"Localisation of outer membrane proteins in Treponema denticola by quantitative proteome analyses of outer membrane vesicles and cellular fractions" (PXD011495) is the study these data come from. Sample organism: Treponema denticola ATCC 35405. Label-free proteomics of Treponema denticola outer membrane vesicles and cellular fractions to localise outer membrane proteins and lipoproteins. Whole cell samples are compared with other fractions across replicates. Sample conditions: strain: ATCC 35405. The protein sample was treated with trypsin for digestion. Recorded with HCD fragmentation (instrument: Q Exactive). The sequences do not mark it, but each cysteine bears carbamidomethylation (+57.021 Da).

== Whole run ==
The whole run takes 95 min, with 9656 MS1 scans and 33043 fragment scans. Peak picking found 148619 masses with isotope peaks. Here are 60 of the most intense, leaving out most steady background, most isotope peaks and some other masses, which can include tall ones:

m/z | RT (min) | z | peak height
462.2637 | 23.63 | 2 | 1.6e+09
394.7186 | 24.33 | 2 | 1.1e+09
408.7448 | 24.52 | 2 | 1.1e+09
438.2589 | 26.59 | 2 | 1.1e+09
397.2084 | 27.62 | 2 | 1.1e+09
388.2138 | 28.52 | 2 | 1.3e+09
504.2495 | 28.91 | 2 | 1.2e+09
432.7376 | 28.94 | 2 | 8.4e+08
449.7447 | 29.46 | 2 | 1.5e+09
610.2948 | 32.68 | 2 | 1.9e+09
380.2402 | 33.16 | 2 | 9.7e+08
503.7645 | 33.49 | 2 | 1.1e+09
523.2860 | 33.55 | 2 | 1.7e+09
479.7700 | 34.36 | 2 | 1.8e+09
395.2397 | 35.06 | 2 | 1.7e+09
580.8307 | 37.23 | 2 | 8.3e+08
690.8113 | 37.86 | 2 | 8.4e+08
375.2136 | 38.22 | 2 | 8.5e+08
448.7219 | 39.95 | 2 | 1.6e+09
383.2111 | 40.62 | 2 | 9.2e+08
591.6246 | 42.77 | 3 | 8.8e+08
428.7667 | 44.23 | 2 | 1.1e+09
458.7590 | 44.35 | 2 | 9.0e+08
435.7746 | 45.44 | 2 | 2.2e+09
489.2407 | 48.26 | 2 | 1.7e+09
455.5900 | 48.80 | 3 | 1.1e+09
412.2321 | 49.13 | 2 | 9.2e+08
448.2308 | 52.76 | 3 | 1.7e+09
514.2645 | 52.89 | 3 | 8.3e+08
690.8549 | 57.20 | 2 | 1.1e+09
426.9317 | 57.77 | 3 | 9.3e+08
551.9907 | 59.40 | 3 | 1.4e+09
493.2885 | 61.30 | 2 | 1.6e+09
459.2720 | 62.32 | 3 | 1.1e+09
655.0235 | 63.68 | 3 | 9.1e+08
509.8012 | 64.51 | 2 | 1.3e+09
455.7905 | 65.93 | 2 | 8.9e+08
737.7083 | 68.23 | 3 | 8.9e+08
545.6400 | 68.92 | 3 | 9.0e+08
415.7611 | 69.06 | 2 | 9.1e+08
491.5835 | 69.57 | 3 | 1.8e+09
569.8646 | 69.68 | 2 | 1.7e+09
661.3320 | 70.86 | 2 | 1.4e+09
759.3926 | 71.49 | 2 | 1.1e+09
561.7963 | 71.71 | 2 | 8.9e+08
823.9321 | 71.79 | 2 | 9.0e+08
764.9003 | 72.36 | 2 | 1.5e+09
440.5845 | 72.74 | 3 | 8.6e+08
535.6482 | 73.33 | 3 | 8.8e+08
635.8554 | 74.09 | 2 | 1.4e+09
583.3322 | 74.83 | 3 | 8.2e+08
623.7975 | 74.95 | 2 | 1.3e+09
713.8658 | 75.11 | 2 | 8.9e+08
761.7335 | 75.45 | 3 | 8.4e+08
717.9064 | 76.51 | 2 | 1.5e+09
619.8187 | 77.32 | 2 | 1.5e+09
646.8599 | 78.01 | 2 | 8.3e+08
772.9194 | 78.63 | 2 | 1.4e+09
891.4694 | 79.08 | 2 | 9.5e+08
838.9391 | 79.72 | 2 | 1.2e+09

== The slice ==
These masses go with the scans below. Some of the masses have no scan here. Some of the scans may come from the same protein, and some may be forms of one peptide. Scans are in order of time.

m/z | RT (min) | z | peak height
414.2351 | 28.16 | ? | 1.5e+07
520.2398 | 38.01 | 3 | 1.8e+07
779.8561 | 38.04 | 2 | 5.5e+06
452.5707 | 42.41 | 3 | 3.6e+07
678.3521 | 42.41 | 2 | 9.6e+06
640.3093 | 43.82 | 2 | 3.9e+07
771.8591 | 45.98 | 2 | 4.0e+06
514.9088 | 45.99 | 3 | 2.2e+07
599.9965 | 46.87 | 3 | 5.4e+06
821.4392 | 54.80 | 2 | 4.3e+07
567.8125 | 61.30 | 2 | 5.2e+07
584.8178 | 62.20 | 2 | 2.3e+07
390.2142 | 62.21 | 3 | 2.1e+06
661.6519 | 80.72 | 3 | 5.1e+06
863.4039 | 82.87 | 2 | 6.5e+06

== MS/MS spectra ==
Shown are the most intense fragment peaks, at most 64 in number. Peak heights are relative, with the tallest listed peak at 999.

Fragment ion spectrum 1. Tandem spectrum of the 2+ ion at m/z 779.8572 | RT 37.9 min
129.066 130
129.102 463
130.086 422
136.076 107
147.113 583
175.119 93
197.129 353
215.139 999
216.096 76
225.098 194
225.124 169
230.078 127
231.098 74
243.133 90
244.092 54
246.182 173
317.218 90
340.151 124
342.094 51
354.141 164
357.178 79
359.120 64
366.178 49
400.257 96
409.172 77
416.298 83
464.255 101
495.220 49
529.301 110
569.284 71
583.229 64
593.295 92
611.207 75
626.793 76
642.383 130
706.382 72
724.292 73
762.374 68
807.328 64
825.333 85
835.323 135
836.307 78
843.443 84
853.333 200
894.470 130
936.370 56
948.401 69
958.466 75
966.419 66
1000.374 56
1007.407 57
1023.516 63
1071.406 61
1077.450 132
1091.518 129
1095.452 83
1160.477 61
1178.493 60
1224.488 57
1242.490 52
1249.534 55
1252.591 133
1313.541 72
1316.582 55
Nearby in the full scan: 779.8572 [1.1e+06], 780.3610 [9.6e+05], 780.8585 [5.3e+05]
Interpreted peaks: {"147.113": "y1 +K", "246.182": "y2 +V", "317.218": "y3 +A", "464.255": "y4 +M[+15.9949]", "593.295": "y5 +E", "706.382": "y6 +L", "843.443": "y7 +H", "958.466": "y8 +D", "1316.582": "y11 +DNE", "243.133": "b2 +EI", "853.333": "b7", "966.419": "b8 +L", "1095.452": "b9 +E", "1242.490": "b10 +M[+15.9949]", "1313.541": "b11 +A", "129.102": "y1-H2O", "130.086": "y1-NH3", "400.257": "y4-CH4SO", "529.301": "y5-CH4SO", "642.383": "y6-CH4SO", "894.470": "y8-CH4SO", "1023.516": "y9-CH4SO", "225.124": "b2-H2O", "340.151": "b3-H2O", "835.323": "b7-H2O", "836.307": "b7-NH3", "948.401": "b8-H2O", "1077.450": "b9-H2O", "1178.493": "b10-CH4SO", "1224.488": "b10-H2O", "1249.534": "b11-CH4SO", "215.139": "a2", "825.333": "a7", "230.078": "int DN", "244.092": "int NE", "359.120": "int DNE", "366.178": "int DHL", "495.220": "int EDHL"}
Top hit: EIDNEDHLEM[+15.9949]AVK - 99%

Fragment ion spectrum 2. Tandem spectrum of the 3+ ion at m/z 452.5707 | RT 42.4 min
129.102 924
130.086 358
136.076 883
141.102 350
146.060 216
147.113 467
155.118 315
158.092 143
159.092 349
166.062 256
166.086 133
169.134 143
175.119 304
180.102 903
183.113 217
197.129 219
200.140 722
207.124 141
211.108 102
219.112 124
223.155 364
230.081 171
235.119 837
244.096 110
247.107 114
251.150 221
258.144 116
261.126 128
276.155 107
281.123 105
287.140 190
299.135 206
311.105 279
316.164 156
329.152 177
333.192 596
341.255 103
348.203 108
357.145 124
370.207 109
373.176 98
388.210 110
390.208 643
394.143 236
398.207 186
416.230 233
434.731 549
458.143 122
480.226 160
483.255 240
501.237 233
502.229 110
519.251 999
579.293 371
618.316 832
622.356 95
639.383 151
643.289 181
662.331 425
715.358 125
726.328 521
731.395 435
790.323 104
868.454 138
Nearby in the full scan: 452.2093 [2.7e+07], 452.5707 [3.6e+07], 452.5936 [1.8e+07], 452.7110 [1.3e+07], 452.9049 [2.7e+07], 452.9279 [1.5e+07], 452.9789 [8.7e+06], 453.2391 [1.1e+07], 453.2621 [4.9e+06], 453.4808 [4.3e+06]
Interpreted peaks: {"147.113": "y1 +K", "276.155": "y2 +E", "618.316": "y5 +VEN", "731.395": "y6 +I", "868.454": "y7 +H", "434.731": "y7++", "483.255": "y8++ +P", "129.102": "y1-H2O", "130.086": "y1-NH3", "258.144": "y2-H2O", "373.176": "y3-NH3", "211.108": "b2-NH3", "200.140": "a2", "348.203": "int PHI", "136.076": "Y immonium"}
Top hit: NIYPHIVENEK - 99%

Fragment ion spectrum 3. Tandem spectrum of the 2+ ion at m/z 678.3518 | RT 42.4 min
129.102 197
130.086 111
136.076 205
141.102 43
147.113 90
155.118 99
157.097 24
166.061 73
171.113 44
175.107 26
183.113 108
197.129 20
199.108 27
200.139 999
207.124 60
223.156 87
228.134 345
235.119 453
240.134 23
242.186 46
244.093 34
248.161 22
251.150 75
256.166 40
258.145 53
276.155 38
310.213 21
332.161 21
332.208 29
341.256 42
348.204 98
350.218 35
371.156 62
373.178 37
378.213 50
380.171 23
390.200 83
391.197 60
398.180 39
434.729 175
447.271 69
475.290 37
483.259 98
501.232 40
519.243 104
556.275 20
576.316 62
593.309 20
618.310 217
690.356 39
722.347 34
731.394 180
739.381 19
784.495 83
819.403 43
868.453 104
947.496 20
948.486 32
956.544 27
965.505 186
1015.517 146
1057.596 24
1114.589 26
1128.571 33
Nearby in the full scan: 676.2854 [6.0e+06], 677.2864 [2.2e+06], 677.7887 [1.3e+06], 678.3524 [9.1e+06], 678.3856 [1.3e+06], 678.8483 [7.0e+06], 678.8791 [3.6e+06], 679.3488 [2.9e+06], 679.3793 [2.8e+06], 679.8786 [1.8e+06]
The same neutral mass as scan 2, at another charge and at about the same time. The peaks in common include that scan's y1, y2, y5, y6, y7, y7++ and y8++.
Interpreted peaks: {"147.113": "y1 +K", "276.155": "y2 +E", "390.200": "y3 +N", "519.243": "y4 +E", "618.310": "y5 +V", "731.394": "y6 +I", "868.453": "y7 +H", "434.729": "y7++", "965.505": "y8 +P", "483.259": "y8++", "1128.571": "y9 +Y", "228.134": "b2 +NI", "391.197": "b3 +Y", "129.102": "y1-H2O", "130.086": "y1-NH3", "258.145": "y2-H2O", "501.232": "y4-H2O", "947.496": "y8-H2O", "556.275": "y9-NH3++", "948.486": "b8-H2O", "200.139": "a2", "207.124": "int PH-CO", "223.156": "int HI-CO", "235.119": "int PH", "244.093": "int EN", "251.150": "int HI", "348.204": "int PHI", "350.218": "int HIV", "398.180": "int YPH", "447.271": "int PHIV", "576.316": "int PHIVE", "690.356": "int PHIVEN", "136.076": "Y immonium"}
Top hit: NIYPHIVENEK - 99%
Probable second peptide in the scan: TTPTGDPVIVQTK, charge 2, m/z 678.87; its peaks: y2 248.161, y4 475.290, y7 784.495, y9 956.544, y10 1057.596

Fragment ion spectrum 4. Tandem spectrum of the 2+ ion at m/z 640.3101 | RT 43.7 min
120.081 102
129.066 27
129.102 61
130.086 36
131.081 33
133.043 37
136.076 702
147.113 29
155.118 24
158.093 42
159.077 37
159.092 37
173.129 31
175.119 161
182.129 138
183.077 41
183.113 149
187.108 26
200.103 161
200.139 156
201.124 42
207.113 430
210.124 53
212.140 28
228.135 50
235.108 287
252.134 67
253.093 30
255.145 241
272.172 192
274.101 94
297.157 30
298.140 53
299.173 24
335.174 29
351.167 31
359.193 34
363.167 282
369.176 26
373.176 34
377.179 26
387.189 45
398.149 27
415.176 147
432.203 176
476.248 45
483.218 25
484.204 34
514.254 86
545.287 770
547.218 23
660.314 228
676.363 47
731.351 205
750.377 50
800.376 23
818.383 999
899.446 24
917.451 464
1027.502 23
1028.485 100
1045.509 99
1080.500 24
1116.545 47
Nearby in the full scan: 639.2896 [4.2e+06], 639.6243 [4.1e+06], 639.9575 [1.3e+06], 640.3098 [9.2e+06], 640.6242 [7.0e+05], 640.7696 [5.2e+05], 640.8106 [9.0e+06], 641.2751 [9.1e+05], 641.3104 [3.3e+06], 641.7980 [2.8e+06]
Interpreted peaks: {"175.119": "y1 +R", "272.172": "y2 +P", "432.203": "y3 +C", "545.287": "y4 +I", "660.314": "y5 +D", "731.351": "y6 +A", "818.383": "y7 +S", "917.451": "y8 +V", "1045.509": "y9 +Q", "1116.545": "y10 +A", "235.108": "b2 +YA", "363.167": "b3 +Q", "158.093": "y1-NH3", "255.145": "y2-NH3", "415.176": "y3-NH3", "800.376": "y7-H2O", "899.446": "y8-H2O", "1027.502": "y9-H2O", "1028.485": "y9-NH3", "514.254": "y9-H2O++", "207.113": "a2", "335.174": "a3", "131.081": "int SA-CO", "159.077": "int SA", "187.108": "int VS", "200.103": "int AQ", "200.139": "int QV-CO", "228.135": "int QV", "274.101": "int SAD", "299.173": "int AQV", "387.189": "int SADI", "133.043": "C(cam) immonium", "136.076": "Y immonium"}
Top hit: YAQVSADICPR - 99%

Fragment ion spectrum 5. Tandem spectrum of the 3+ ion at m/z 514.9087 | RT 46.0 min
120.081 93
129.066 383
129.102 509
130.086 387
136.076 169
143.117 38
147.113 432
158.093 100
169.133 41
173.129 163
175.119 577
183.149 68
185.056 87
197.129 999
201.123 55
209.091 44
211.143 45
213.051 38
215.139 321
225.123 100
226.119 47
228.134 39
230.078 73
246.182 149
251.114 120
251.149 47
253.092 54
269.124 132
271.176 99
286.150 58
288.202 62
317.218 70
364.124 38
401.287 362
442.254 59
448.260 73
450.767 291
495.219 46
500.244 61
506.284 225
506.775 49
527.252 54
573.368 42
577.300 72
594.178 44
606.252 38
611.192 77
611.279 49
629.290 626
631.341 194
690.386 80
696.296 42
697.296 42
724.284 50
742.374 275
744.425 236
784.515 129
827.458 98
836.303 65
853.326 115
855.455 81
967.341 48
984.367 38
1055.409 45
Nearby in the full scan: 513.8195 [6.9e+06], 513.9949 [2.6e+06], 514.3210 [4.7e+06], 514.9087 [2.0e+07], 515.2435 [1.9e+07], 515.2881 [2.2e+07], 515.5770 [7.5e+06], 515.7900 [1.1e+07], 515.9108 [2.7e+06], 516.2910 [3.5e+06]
Compared with scan 1, the neutral mass is about 16.00 Da lighter. Recurring here: scan 1's b7, y1, y2 and y3. Moved by the same mass: that scan's y4 to 448.260, y5 to 577.300, y6 to 690.386.
Interpreted peaks: {"147.113": "y1 +K", "246.182": "y2 +V", "317.218": "y3 +A", "448.260": "y4 +M", "577.300": "y5 +E", "690.386": "y6 +L", "853.326": "b7", "129.102": "y1-H2O", "130.086": "y1-NH3", "527.252": "y9-H2O++", "225.123": "b2-H2O", "836.303": "b7-NH3", "215.139": "a2", "495.219": "int EDHL"}
Top hit: EIDNEDHLEMAVK - 99%

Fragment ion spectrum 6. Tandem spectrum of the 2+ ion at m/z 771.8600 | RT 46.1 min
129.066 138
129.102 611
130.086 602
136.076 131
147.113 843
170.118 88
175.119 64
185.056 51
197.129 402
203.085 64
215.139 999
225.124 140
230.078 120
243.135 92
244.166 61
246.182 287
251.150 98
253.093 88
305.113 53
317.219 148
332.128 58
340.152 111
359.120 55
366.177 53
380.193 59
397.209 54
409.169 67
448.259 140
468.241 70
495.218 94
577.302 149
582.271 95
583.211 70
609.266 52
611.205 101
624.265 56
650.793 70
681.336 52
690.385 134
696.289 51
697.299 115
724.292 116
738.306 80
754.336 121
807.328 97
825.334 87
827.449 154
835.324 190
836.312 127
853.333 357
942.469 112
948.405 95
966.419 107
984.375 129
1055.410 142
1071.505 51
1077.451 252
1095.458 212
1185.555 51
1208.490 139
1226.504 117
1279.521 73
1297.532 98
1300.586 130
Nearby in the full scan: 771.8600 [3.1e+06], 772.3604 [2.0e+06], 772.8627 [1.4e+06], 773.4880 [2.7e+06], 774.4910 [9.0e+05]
Same neutral mass as scan 5, at another charge and at about the same time. The peaks in common include scan 5's b7, y1, y2, y3, y4, y5 and y6.
Interpreted peaks: {"147.113": "y1 +K", "246.182": "y2 +V", "317.219": "y3 +A", "448.259": "y4 +M", "577.302": "y5 +E", "690.385": "y6 +L", "827.449": "y7 +H", "942.469": "y8 +D", "1071.505": "y9 +E", "1185.555": "y10 +N", "1300.586": "y11 +D", "650.793": "y11++", "243.135": "b2 +EI", "853.333": "b7", "966.419": "b8 +L", "1095.458": "b9 +E", "1226.504": "b10 +M", "1297.532": "b11 +A", "129.102": "y1-H2O", "130.086": "y1-NH3", "225.124": "b2-H2O", "340.152": "b3-H2O", "835.324": "b7-H2O", "836.312": "b7-NH3", "948.405": "b8-H2O", "1077.451": "b9-H2O", "1208.490": "b10-H2O", "1279.521": "b11-H2O", "215.139": "a2", "825.334": "a7", "203.085": "int MA", "230.078": "int DN", "251.150": "int HL", "253.093": "int DH", "332.128": "int EMA", "359.120": "int DNE", "366.177": "int DHL", "380.193": "int HLE", "495.218": "int EDHL"}
Top hit: EIDNEDHLEMAVK - 99%

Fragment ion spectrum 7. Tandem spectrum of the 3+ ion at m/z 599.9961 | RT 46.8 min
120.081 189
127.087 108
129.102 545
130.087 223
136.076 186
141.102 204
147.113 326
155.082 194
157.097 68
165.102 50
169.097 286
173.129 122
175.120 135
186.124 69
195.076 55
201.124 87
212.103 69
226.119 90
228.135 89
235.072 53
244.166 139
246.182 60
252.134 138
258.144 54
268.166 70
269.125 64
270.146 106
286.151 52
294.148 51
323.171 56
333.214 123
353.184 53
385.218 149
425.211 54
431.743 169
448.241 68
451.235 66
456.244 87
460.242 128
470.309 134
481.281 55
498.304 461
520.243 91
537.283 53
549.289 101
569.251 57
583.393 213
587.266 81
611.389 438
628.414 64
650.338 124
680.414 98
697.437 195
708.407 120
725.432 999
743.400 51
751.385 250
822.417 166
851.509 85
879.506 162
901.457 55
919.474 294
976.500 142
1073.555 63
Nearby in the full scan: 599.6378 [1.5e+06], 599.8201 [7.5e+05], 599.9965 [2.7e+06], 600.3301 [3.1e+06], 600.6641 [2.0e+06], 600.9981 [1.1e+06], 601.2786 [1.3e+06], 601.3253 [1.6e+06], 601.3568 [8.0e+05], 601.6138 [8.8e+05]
Interpreted peaks: {"147.113": "y1 +K", "246.182": "y2 +V", "333.214": "y3 +S", "448.241": "y4 +D", "549.289": "y5 +T", "650.338": "y6 +T", "751.385": "y7 +T", "822.417": "y8 +A", "919.474": "y9 +P", "460.242": "y9++", "976.500": "y10 +G", "1073.555": "y11 +P", "537.283": "y11++", "286.151": "b2 +RE", "385.218": "b3 +V", "498.304": "b4 +L", "611.389": "b5 +L", "725.432": "b6 +N", "879.506": "b8 +PG", "129.102": "y1-H2O", "130.087": "y1-NH3", "901.457": "y9-H2O", "451.235": "y9-H2O++", "269.125": "b2-NH3", "481.281": "b4-NH3", "708.407": "b6-NH3", "431.743": "b8-NH3++", "470.309": "a4", "583.393": "a5", "697.437": "a6", "851.509": "a8", "127.087": "int PG-CO", "141.102": "int PA-CO", "155.082": "int PG", "169.097": "int PA", "212.103": "int NP", "226.119": "int GPA", "228.135": "int LN", "252.134": "int PGP", "270.146": "int PAT", "323.171": "int PGPA", "587.266": "int PATTTD"}
Top hit: REVLLNPGPATTTDSVK - 99%

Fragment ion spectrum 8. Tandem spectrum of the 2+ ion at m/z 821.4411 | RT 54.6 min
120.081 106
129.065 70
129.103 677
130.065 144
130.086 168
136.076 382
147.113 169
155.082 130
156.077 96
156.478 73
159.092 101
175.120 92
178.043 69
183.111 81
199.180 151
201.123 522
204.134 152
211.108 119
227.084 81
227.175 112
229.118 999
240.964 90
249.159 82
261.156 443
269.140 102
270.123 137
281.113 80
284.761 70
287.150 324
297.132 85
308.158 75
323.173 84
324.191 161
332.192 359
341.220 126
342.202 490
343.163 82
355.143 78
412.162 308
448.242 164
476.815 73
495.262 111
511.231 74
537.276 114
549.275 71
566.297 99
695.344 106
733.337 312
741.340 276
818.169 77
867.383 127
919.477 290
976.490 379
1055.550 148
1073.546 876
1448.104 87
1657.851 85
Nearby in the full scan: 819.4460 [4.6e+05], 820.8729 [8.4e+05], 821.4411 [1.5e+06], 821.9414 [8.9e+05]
Relative to scan 7, the neutral mass is about 156.10 Da lighter. The peaks in common include scan 7's y1, y4, y9, y10, y11 and y11++. Moved by the same mass: scan 7's b3 to 229.118 (b2 here), b4 to 342.202 (b3 here).
Interpreted peaks: {"147.113": "y1 +K", "448.242": "y4 +DSV", "919.477": "y9", "976.490": "y10 +G", "1073.546": "y11 +P", "537.276": "y11++", "229.118": "b2 +EV", "342.202": "b3 +L", "129.103": "y1-H2O", "130.086": "y1-NH3", "1055.550": "y11-H2O", "211.108": "b2-H2O", "324.191": "b3-H2O", "201.123": "a2", "155.082": "int PG", "199.180": "int LL-CO", "227.175": "int LL", "323.173": "int PGPA", "341.220": "int LLN"}
Top hit: EVLLNPGPATTTDSVK - 90%
Probable second peptide in the scan: QWGGVM[+15.9949]VGDEAYAGGK, charge 2, m/z 820.87; its peaks: y2 204.134, y3 261.156, y4 332.192, y6 566.297, y9 867.383

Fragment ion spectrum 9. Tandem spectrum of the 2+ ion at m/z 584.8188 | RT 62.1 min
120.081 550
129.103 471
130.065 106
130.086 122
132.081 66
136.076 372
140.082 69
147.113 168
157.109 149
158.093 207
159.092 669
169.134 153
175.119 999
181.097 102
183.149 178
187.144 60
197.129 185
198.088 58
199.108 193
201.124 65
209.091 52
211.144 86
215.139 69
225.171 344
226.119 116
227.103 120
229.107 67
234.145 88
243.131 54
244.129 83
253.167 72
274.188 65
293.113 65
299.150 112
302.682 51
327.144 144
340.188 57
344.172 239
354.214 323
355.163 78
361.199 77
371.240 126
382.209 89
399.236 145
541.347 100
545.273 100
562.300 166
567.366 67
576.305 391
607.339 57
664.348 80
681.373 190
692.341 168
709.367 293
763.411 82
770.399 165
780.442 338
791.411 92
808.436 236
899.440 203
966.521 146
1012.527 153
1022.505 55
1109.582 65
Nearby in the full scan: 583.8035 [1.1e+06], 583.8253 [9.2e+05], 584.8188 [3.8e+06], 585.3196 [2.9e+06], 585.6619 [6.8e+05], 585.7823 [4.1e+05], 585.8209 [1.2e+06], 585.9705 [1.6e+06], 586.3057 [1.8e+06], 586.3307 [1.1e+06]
Interpreted peaks: {"175.119": "y1 +R", "361.199": "y2 +W", "607.339": "y4 +FV", "770.399": "y5 +Y", "899.440": "y6 +E", "1012.527": "y7 +I", "399.236": "b3 +RIE", "562.300": "b4 +Y", "709.367": "b5 +F", "808.436": "b6 +V", "157.109": "y1-H2O", "158.093": "y1-NH3", "344.172": "y2-NH3", "253.167": "b2-NH3", "382.209": "b3-NH3", "545.273": "b4-NH3", "692.341": "b5-NH3", "791.411": "b6-NH3", "371.240": "a3", "681.373": "a5", "780.442": "a6", "576.305": "precursor-NH3++", "293.113": "int EY", "120.081": "F immonium", "136.076": "Y immonium", "159.092": "W immonium"}
Top hit: RIEYFVWR - 99%

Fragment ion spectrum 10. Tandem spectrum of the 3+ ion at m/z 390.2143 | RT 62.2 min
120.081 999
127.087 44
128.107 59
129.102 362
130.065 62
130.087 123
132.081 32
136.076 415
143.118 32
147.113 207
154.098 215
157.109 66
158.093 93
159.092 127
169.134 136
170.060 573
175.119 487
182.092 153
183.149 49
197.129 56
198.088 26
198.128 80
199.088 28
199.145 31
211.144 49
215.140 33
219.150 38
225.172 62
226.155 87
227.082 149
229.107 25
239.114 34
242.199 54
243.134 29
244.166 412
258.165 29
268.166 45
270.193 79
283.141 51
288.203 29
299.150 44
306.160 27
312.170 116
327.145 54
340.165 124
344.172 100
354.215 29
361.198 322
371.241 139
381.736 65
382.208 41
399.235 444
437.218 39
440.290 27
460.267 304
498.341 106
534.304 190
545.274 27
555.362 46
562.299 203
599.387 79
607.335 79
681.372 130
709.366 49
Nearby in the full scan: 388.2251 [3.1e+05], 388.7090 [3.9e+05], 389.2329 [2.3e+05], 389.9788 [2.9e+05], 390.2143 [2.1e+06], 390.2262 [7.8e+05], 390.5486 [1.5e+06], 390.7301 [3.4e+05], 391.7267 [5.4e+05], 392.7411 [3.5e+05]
Same neutral mass as scan 9, in a different charge state and at about the same time. Recurring here: scan 9's b3, b4, b5, y1, y2 and y4.
Interpreted peaks: {"175.119": "y1 +R", "361.198": "y2 +W", "460.267": "y3 +V", "607.335": "y4 +F", "270.193": "b2 +RI", "399.235": "b3 +E", "562.299": "b4 +Y", "709.366": "b5 +F", "157.109": "y1-H2O", "158.093": "y1-NH3", "344.172": "y2-NH3", "127.087": "b2-NH3++", "382.208": "b3-NH3", "545.274": "b4-NH3", "242.199": "a2", "371.241": "a3", "534.304": "a4", "681.372": "a5", "215.140": "int IE-CO", "243.134": "int IE", "120.081": "F immonium", "136.076": "Y immonium", "159.092": "W immonium"}
Top hit: RIEYFVWR - 99%

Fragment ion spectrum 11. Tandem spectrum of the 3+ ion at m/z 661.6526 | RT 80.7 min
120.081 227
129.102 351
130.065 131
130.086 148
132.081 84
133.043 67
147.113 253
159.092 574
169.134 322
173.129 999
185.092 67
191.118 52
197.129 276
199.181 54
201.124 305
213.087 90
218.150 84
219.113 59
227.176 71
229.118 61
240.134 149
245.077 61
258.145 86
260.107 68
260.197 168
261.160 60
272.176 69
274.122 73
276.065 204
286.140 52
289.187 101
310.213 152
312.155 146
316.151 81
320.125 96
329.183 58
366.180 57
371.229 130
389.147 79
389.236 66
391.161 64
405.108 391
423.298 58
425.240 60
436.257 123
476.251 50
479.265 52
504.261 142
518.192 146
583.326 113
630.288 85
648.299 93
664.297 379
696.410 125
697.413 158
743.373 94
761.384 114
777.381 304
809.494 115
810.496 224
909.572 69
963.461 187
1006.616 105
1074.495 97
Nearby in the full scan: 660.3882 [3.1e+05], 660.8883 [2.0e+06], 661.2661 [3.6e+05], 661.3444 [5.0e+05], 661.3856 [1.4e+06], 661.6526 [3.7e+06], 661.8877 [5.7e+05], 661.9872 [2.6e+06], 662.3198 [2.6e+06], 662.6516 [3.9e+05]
Interpreted peaks: {"147.113": "y1 +K", "260.197": "y2 +L", "389.236": "y3 +E", "664.297": "y5 +CD", "777.381": "y6 +L", "963.461": "y7 +W", "258.145": "b2 +EK", "329.183": "b3 +A", "476.251": "b4 +F", "648.299": "b6 +GD", "761.384": "b7 +L", "129.102": "y1-H2O", "130.086": "y1-NH3", "371.229": "y3-H2O", "1074.495": "y8-NH3", "240.134": "b2-H2O", "312.155": "b3-NH3", "630.288": "b6-H2O", "743.373": "b7-H2O", "286.140": "int GDL", "320.125": "int FGD", "389.147": "int LCD", "391.161": "int AFGD", "405.108": "int CDE", "518.192": "int LCDE", "120.081": "F immonium", "133.043": "C(cam) immonium", "159.092": "W immonium"}
Top hit: EKAFGDLMQWLCDELK - 99%
Probable second peptide in the scan: SLDPVILFFAAK, charge 2, m/z 660.88; its peaks: b2 201.124, y2 218.150, y3 289.187, b3 316.151, y4 436.257, y5 583.326, y6 696.410, y7 809.494

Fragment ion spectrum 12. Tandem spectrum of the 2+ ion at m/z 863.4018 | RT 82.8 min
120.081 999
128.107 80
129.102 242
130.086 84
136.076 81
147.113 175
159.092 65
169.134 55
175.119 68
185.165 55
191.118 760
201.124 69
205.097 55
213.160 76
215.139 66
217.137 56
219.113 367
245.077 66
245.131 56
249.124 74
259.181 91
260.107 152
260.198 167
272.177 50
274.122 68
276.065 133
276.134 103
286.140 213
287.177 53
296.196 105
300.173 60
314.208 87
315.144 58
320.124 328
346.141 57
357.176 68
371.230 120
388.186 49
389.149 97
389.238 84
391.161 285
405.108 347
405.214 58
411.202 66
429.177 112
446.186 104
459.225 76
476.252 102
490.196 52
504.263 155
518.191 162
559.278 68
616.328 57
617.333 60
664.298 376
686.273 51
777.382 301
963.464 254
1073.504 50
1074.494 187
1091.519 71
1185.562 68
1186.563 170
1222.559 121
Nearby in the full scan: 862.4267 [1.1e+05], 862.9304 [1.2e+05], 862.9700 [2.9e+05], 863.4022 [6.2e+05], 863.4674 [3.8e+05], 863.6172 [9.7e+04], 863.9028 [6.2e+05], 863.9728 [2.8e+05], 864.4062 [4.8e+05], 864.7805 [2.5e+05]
Relative to scan 11, the neutral mass is about 257.15 Da lighter. Shared peaks include scan 11's y1, y2, y3, y5, y6 and y7. Moved by the same mass: that scan's b6 to 391.161 (b4 here).
Interpreted peaks: {"147.113": "y1 +K", "260.198": "y2 +L", "389.238": "y3 +E", "504.263": "y4 +D", "664.298": "y5 +C", "777.382": "y6 +L", "963.464": "y7 +W", "1091.519": "y8 +Q", "219.113": "b2 +AF", "276.134": "b3 +G", "391.161": "b4 +D", "129.102": "y1-H2O", "130.086": "y1-NH3", "371.230": "y3-H2O", "1073.504": "y8-H2O", "1074.494": "y8-NH3", "191.118": "a2", "205.097": "int FG", "217.137": "int LM-CO", "245.077": "int DE", "245.131": "int LM", "260.107": "int MQ", "272.177": "int WL-CO", "274.122": "int LC", "276.065": "int CD", "286.140": "int GDL", "300.173": "int WL", "315.144": "int QW", "320.124": "int FGD", "389.149": "int LCD", "405.108": "int CDE", "446.186": "int MQW", "518.191": "int LCDE", "120.081": "F immonium", "159.092": "W immonium"}
Top hit: AFGDLMQWLCDELK - 99%

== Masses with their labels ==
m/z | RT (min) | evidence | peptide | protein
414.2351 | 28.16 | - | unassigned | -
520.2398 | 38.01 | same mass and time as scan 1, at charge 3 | EIDNEDHLEM[+15.9949]AVK | pntC
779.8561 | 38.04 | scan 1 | EIDNEDHLEM[+15.9949]AVK | pntC
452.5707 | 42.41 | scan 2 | NIYPHIVENEK | pntC
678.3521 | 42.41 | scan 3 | NIYPHIVENEK | pntC
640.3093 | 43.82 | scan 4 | YAQVSADICPR | pntC
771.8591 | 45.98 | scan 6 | EIDNEDHLEMAVK | pntC
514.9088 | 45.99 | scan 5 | EIDNEDHLEMAVK | pntC
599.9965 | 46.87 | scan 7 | REVLLNPGPATTTDSVK | pntC
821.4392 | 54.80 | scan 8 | EVLLNPGPATTTDSVK | pntC
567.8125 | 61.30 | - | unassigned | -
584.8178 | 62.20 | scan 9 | RIEYFVWR | pntC
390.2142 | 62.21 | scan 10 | RIEYFVWR | pntC
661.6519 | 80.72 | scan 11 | EKAFGDLMQWLCDELK | pntC
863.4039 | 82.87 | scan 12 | AFGDLMQWLCDELK | pntC

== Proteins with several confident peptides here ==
- Scans 1, 2, 3, 4, 5, 6, 7, 8, 9, 10, 11 and 12: 8 peptides of Bifunctional 2-aminoethylphosphonate cytidylyltransferase/aminotransferase (pntC, Q73MU2). These scans cover residues 212-243 and 249-292 of its 616 residues.